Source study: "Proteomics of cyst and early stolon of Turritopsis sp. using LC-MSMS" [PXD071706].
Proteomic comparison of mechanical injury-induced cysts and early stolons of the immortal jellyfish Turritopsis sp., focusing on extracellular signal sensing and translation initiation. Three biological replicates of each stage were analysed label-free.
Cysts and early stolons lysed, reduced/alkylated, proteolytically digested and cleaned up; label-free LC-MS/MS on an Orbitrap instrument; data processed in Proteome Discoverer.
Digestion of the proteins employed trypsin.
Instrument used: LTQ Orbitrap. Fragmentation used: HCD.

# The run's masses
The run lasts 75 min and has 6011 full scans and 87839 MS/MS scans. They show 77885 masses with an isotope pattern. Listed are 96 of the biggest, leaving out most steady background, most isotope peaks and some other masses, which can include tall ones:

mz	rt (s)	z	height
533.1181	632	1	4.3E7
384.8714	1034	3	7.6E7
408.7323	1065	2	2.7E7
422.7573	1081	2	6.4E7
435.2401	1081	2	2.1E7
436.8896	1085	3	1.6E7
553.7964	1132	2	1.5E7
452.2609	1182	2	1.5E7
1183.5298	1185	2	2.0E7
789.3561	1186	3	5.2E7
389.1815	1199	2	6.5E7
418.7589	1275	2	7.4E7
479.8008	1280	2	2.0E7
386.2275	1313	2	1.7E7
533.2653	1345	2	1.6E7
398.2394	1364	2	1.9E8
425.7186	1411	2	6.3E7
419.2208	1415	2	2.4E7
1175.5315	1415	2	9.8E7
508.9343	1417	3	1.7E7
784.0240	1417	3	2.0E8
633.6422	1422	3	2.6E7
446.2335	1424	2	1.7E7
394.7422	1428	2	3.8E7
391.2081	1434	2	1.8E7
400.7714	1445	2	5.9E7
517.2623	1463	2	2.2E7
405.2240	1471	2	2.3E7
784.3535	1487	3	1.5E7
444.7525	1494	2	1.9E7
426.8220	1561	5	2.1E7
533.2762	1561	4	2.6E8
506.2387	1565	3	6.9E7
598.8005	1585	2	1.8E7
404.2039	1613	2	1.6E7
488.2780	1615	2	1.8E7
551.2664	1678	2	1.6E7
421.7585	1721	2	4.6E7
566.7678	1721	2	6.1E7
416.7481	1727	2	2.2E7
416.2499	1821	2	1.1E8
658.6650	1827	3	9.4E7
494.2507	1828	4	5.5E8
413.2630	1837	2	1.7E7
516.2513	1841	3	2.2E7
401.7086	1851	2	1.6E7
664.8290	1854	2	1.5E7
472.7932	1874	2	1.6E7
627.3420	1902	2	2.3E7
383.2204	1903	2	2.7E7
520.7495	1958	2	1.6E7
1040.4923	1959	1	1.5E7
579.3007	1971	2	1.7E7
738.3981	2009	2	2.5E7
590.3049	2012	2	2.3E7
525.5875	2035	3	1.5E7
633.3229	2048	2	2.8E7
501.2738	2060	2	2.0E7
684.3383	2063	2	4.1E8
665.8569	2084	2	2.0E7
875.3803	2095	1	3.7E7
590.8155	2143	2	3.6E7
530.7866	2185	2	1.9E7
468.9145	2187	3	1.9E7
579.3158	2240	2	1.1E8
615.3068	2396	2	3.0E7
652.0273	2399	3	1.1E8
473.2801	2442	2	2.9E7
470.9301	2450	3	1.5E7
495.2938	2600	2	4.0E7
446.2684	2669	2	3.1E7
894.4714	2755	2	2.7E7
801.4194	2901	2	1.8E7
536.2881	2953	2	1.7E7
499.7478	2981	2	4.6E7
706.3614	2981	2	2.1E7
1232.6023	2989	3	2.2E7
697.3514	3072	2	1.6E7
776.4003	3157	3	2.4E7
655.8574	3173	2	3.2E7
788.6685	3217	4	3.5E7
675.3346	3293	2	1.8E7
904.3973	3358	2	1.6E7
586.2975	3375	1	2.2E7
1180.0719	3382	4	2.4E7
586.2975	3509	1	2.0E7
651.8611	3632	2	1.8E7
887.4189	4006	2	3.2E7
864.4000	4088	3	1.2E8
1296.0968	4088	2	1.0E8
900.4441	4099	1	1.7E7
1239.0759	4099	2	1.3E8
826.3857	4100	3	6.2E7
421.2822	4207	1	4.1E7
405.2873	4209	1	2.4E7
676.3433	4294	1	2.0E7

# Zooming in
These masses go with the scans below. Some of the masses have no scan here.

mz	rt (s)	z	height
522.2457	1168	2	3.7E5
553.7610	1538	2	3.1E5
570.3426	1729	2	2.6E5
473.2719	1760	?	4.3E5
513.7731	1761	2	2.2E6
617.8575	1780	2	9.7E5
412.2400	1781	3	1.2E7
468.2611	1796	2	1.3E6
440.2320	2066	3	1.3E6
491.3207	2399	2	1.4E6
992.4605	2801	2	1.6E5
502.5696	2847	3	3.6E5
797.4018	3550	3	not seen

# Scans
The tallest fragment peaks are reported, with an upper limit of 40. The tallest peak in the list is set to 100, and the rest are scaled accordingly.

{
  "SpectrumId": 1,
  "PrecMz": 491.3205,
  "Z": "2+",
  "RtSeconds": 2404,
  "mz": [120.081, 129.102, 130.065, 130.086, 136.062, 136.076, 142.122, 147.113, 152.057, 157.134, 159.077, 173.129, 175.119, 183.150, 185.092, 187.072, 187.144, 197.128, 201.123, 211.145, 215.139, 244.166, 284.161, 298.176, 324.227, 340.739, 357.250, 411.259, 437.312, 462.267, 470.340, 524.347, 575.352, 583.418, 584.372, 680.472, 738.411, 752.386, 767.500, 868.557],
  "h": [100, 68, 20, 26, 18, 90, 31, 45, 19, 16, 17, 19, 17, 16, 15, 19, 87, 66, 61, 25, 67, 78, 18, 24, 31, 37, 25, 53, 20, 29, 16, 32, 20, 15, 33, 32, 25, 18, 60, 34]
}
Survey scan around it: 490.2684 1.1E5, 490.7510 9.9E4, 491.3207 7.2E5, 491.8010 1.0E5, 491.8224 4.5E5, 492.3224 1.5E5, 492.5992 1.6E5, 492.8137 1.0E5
Marked peaks: 147.113 -> y1 +K; 244.166 -> y2 +P; 357.250 -> y3 +I; 583.418 -> y5 +LI; 680.472 -> y6 +P; 340.739 -> y6(2+); 767.500 -> y7 +S; 868.557 -> y8 +T; 215.139 -> b2 +IT; 129.102 -> y1-18; 130.086 -> y1-17; 197.128 -> b2-18; 284.161 -> b3-18; 187.144 -> a2; 183.150 -> int(PL-28); 185.092 -> int(SP); 211.145 -> int(PL); 298.176 -> int(SPL); 324.227 -> int(PLI); 411.259 -> int(SPLI); 437.312 -> int(PLII)
Candidates, best first:
- ITSPLIIPK [99%]

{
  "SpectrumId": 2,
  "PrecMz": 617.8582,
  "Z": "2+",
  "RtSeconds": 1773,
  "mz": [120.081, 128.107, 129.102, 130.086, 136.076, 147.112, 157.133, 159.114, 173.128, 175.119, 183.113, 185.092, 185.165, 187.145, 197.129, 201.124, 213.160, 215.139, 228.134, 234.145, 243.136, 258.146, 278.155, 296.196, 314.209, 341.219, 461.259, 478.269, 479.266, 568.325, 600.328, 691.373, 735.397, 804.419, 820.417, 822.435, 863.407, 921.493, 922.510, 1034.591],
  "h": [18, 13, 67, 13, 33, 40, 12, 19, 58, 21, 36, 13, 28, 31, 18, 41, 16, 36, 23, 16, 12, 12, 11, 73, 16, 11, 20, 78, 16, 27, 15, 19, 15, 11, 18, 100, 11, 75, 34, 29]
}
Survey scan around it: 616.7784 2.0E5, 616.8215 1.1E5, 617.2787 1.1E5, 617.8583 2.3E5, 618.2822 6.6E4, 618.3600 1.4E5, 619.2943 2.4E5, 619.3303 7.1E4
Marked peaks: 147.112 -> y1 +K; 234.145 -> y2 +S; 478.269 -> y4 +PF; 735.397 -> y6 +EK; 822.435 -> y7 +S; 921.493 -> y8 +V; 461.259 -> y8(2+); 1034.591 -> y9 +L; 201.124 -> b2 +IS; 314.209 -> b3 +L; 129.102 -> y1-18; 130.086 -> y1-17; 804.419 -> y7-18; 183.113 -> b2-18; 296.196 -> b3-18; 173.128 -> a2; 185.165 -> int(LV-28); 213.160 -> int(LV); 258.146 -> int(EK); 120.081 -> immonium F
Candidates, best first:
- ISLVSEKPFSK [99%]

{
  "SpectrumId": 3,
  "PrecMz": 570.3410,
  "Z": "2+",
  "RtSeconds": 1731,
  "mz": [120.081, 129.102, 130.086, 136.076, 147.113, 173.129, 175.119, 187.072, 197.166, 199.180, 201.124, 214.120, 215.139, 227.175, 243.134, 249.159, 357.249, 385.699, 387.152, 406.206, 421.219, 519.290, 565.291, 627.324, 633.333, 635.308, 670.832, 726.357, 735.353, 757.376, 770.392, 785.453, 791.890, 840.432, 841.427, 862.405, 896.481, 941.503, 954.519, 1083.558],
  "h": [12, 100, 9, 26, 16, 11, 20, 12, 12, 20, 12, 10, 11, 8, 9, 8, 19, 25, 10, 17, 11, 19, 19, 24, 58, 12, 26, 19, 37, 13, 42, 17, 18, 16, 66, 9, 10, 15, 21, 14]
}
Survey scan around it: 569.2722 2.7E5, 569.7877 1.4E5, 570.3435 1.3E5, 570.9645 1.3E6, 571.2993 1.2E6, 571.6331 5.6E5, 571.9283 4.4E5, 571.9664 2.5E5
Marked peaks: 147.113 -> y1 +K; 357.249 -> y3 +PI; 785.453 -> y8; 227.175 -> b2 +LL; 129.102 -> y1-18; 130.086 -> y1-17; 896.481 -> y9-17; 199.180 -> a2
Candidates, best first:
- LLQNATAAPIK [90%]

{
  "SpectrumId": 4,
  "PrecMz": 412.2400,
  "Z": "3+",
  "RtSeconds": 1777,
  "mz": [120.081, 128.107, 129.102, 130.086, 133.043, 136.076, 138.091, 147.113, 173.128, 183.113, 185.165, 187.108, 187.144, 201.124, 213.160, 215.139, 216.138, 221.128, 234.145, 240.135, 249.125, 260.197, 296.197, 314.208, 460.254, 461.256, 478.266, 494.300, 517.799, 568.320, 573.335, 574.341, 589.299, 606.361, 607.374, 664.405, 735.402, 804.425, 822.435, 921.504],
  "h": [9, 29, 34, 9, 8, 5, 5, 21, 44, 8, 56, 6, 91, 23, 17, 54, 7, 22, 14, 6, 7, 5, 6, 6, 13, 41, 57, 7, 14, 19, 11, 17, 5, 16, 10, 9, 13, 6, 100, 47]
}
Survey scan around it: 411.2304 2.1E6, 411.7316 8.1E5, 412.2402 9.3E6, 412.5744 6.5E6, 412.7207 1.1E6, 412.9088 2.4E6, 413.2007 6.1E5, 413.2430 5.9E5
The same neutral mass as scan 2, in a different charge state and at about the same time. Shared peaks include scan 2's b3, y1, y2, y4, y6, y7, y8 and y8(2+).
Marked peaks: 147.113 -> y1 +K; 234.145 -> y2 +S; 478.266 -> y4 +PF; 606.361 -> y5 +K; 735.402 -> y6 +E; 822.435 -> y7 +S; 921.504 -> y8 +V; 461.256 -> y8(2+); 517.799 -> y9(2+) +L; 201.124 -> b2 +IS; 314.208 -> b3 +L; 129.102 -> y1-18; 130.086 -> y1-17; 460.254 -> y4-18; 804.425 -> y7-18; 183.113 -> b2-18; 296.197 -> b3-18; 173.128 -> a2; 185.165 -> int(LV-28); 187.108 -> int(VS); 213.160 -> int(LV); 120.081 -> immonium F
Candidates, best first:
- ISLVSEKPFSK [99%]

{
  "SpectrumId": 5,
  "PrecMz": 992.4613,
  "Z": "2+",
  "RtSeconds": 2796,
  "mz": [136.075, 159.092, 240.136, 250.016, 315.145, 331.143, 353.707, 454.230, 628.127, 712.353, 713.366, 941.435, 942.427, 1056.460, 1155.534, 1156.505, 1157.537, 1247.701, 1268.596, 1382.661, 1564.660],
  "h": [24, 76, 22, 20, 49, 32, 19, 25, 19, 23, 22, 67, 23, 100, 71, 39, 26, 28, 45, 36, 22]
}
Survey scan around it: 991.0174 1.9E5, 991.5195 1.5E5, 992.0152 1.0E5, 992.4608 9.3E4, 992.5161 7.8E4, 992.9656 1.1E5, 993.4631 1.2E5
Marked peaks: 712.353 -> y6; 941.435 -> y9 +GGD; 1056.460 -> y10 +D; 1155.534 -> y11 +V; 1268.596 -> y12 +L; 1382.661 -> y13 +N; 1157.537 -> b11; 315.145 -> int(WQ); 159.092 -> immonium W
Candidates, best first:
- GEWQTNLVDGGDTTFSTR [90%]

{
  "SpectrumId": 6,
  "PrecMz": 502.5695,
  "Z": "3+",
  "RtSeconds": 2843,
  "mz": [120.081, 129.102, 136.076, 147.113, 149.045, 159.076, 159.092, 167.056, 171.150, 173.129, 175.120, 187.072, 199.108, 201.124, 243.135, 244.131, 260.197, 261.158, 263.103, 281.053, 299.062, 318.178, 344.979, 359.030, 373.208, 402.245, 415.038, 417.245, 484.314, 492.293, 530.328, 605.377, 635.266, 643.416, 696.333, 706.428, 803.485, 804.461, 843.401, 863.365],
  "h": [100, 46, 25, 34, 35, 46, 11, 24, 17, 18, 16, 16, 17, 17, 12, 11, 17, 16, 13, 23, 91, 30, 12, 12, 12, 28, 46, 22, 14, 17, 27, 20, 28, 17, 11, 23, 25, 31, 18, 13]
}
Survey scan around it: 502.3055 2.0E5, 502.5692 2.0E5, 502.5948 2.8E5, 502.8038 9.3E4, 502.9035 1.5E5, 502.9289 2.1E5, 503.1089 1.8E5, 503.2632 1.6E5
Marked peaks: 147.113 -> y1 +K; 373.208 -> y3 +PE; 696.333 -> y6 +DHA; 843.401 -> y7 +F; 187.072 -> b2 +DA; 129.102 -> y1-18; 159.076 -> a2; 120.081 -> immonium F
Candidates, best first:
- DAFDTLFDHAPEK [90%]

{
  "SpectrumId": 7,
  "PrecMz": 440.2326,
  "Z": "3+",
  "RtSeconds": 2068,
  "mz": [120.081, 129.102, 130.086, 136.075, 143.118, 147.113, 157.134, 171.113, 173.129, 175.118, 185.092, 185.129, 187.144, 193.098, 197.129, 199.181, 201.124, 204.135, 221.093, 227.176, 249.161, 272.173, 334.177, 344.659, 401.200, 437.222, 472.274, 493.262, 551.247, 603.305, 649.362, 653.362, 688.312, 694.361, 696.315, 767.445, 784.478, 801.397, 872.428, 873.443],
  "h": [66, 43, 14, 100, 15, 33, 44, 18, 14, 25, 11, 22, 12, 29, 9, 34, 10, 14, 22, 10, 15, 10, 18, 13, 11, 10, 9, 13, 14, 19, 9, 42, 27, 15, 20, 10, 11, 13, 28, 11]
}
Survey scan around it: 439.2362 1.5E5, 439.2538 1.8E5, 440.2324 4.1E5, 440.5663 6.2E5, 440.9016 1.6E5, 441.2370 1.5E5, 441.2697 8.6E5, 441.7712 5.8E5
Marked peaks: 147.113 -> y1 +K; 204.135 -> y2 +G; 551.247 -> y5 +SEM; 688.312 -> y6 +H; 344.659 -> y6(2+); 801.397 -> y7 +L; 401.200 -> y7(2+); 872.428 -> y8 +A; 493.262 -> y9(2+) +L; 603.305 -> y11(2+) +GY; 171.113 -> b2 +LG; 334.177 -> b3 +Y; 129.102 -> y1-18; 130.086 -> y1-17; 143.118 -> a2; 157.134 -> int(LA-28); 185.129 -> int(LA); 193.098 -> int(GY-28); 221.093 -> int(GY); 136.075 -> immonium Y
Candidates, best first:
- LGYLALHSEMGK [99%]

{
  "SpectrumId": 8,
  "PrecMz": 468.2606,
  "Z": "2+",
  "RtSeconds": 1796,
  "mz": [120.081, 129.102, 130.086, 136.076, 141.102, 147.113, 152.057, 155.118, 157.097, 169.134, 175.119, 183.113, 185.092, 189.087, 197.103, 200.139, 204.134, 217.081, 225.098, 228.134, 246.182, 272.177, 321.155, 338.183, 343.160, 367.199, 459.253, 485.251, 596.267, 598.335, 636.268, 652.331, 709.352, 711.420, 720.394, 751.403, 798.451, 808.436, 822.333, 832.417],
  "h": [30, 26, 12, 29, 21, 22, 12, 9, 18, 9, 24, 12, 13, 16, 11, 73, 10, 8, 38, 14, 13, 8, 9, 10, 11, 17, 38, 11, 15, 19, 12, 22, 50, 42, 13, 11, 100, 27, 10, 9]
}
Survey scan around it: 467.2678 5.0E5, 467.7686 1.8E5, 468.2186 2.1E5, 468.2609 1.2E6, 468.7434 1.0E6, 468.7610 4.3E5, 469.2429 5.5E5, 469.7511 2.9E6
Marked peaks: 175.119 -> y1 +R; 485.251 -> y3 +FY; 711.420 -> y5 +LI; 798.451 -> y6 +S; 225.098 -> b2 +HS; 338.183 -> b3 +L; 598.335 -> b5 +IF; 321.155 -> y2-17; 197.103 -> a2; 459.253 -> precursor-18(2+); 120.081 -> immonium F; 136.076 -> immonium Y
Candidates, best first:
- HSLIFYR [98%]

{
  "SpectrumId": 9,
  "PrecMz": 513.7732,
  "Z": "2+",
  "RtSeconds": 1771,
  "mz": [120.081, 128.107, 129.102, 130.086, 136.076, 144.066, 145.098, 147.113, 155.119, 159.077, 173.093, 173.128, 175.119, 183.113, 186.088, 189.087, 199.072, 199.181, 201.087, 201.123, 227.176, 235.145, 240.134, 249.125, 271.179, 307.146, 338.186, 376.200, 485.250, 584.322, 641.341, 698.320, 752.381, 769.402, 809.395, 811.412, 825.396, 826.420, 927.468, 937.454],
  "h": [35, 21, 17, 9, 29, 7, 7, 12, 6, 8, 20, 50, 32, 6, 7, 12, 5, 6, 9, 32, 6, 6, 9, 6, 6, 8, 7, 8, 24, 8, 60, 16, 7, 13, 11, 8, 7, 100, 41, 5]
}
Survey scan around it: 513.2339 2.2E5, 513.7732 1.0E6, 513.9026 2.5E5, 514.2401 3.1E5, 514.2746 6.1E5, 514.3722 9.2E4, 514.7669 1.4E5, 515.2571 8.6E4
Marked peaks: 175.119 -> y1 +R; 338.186 -> y2 +Y; 485.250 -> y3 +F; 584.322 -> y4 +V; 641.341 -> y5 +G; 769.402 -> y6 +Q; 826.420 -> y7 +G; 927.468 -> y8 +T; 201.123 -> b2 +VT; 752.381 -> y6-17; 809.395 -> y7-17; 183.113 -> b2-18; 240.134 -> b3-18; 173.128 -> a2; 159.077 -> int(TG); 186.088 -> int(GQ); 120.081 -> immonium F; 136.076 -> immonium Y
Candidates, best first:
- VTGQGVFYR [99%]

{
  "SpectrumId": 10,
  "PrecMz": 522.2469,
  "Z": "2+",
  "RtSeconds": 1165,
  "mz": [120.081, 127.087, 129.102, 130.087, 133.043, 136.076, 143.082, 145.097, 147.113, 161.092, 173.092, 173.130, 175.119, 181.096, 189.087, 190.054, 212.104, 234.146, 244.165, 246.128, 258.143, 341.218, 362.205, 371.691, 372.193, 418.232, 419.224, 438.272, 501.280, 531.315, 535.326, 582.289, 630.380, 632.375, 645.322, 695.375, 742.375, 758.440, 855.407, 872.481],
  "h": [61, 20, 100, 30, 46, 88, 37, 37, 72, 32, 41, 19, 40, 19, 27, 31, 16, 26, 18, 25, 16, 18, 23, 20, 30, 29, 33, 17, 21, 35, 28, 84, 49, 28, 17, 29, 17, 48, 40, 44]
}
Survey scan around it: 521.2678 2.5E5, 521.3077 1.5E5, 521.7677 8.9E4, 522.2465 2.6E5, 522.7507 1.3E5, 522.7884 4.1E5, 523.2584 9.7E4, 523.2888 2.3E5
Marked peaks: 147.113 -> y1 +K; 234.146 -> y2 +S; 362.205 -> y4 +GA; 419.224 -> y5 +G; 582.289 -> y6 +Y; 695.375 -> y7 +I; 855.407 -> y8 +C[Carbamidomethyl]; 189.087 -> b2 +ST; 129.102 -> y1-18; 130.087 -> y1-17; 161.092 -> a2; 133.043 -> immonium C(cam); 136.076 -> immonium Y
Candidates, best first:
- STC[Carbamidomethyl]IYGGASK [99%]

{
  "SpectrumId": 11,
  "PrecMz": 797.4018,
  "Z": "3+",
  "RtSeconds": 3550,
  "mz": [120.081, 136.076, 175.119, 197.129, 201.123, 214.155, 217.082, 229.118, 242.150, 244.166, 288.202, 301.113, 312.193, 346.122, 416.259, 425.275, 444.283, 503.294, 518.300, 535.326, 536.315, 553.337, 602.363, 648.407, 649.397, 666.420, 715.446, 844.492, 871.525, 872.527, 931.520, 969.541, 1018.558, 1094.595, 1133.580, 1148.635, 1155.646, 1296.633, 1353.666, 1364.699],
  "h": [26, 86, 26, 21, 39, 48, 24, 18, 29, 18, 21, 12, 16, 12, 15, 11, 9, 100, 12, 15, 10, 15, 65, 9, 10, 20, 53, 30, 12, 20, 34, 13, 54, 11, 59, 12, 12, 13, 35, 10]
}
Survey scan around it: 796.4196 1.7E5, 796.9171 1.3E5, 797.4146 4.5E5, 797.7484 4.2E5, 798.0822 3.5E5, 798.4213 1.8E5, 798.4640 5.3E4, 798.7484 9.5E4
Marked peaks: 175.119 -> y1 +R; 288.202 -> y2 +L; 416.259 -> y3 +Q; 503.294 -> y4 +S; 602.363 -> y5 +V; 715.446 -> y6 +L; 844.492 -> y7 +E; 931.520 -> y8 +S; 1018.558 -> y9 +S; 1133.580 -> y10 +D; 1296.633 -> y11 +Y; 1353.666 -> y12 +G; 242.150 -> b2 +QL; 553.337 -> b5 +PTI; 666.420 -> b6 +I; 1094.595 -> b11; 535.326 -> b5-18; 536.315 -> b5-17; 648.407 -> b6-18; 649.397 -> b6-17; 214.155 -> a2; 217.082 -> int(SE); 301.113 -> int(ADN); 312.193 -> int(LPT); 425.275 -> int(LPTI); 136.076 -> immonium Y
Candidates, best first:
- QLPTIIADNAGYDSSELVSQLR [90%]

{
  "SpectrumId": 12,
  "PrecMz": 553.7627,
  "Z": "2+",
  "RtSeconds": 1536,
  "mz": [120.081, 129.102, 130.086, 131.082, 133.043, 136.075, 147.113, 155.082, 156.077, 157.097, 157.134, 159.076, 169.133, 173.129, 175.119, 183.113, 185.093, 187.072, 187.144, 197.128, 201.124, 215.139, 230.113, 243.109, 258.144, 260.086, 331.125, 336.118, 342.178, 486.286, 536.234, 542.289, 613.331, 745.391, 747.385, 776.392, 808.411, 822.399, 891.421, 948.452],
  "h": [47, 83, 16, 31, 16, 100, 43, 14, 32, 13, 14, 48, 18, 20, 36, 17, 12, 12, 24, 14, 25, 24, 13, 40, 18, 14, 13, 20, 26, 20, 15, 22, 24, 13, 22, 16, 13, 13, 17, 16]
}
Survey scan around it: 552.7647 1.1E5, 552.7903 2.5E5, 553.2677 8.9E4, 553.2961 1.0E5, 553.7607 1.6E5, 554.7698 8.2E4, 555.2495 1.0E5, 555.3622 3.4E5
Marked peaks: 156.077 -> y1 +H; 243.109 -> y2 +S; 342.178 -> y3 +V; 542.289 -> y5 +TV; 613.331 -> y6 +A; 776.392 -> y7 +Y; 891.421 -> y8 +D; 948.452 -> y9 +G; 159.076 -> b2 +AS; 331.125 -> b4 +GD; 131.082 -> a2; 260.086 -> int(SGD); 336.118 -> int(GDY); 136.075 -> immonium Y
Candidates, best first:
- ASGDYATVVSH [99%]

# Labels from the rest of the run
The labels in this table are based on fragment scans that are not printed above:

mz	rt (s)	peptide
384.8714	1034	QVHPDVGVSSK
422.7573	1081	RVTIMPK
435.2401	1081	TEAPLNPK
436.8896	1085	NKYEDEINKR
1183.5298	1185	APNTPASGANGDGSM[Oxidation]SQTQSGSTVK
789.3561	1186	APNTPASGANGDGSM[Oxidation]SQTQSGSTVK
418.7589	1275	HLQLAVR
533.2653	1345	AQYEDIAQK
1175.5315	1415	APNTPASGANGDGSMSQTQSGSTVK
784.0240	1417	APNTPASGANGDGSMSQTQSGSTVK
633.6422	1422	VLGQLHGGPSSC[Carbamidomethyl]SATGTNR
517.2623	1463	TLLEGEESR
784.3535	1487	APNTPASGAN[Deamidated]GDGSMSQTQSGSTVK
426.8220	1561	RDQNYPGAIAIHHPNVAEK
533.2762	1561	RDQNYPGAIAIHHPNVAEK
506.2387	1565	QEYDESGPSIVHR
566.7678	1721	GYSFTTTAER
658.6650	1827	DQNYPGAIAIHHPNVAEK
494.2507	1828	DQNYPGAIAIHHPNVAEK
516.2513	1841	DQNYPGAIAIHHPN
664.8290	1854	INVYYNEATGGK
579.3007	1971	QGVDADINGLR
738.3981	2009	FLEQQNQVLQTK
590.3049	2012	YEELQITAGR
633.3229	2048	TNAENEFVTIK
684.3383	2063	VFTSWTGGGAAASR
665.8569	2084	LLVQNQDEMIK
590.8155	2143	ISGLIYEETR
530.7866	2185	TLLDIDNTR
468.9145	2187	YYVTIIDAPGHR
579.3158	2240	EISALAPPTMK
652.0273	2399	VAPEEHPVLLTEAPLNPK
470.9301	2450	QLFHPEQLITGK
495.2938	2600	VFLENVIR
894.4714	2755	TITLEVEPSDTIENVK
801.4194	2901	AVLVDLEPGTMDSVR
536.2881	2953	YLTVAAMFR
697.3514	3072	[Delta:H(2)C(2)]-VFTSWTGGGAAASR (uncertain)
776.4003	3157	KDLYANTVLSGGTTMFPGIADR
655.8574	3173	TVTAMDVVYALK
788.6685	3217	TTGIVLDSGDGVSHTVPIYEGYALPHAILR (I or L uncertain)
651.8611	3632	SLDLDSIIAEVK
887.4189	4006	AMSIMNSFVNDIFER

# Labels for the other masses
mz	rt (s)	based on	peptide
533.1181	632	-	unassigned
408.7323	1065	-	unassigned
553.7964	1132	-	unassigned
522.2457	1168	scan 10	STC[Carbamidomethyl]IYGGASK
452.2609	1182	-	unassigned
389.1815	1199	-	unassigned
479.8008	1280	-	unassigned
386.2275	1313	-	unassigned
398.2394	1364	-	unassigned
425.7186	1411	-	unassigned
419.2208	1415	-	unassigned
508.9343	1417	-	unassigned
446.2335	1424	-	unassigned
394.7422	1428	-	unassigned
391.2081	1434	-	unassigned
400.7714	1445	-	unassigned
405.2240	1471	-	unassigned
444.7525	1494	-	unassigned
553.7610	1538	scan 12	ASGDYATVVSH
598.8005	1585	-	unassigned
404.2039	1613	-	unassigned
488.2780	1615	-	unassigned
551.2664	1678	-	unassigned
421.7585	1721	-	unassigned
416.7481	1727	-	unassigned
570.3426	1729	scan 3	LLQNATAAPIK
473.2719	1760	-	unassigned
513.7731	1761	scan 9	VTGQGVFYR
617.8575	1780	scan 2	ISLVSEKPFSK
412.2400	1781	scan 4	ISLVSEKPFSK
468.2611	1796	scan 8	HSLIFYR
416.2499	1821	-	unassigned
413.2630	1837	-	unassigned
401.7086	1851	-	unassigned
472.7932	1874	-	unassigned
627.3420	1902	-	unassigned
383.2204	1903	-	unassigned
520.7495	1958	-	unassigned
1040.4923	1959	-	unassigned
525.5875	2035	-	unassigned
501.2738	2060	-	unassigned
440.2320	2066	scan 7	LGYLALHSEMGK
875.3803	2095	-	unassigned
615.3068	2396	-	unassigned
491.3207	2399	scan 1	ITSPLIIPK
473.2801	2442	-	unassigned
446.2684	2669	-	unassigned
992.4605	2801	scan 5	GEWQTNLVDGGDTTFSTR
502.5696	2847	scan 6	DAFDTLFDHAPEK
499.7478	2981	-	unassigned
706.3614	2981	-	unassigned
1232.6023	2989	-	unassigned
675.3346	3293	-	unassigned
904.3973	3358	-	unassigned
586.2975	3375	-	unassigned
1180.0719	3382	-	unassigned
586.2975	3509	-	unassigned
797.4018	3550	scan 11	QLPTIIADNAGYDSSELVSQLR
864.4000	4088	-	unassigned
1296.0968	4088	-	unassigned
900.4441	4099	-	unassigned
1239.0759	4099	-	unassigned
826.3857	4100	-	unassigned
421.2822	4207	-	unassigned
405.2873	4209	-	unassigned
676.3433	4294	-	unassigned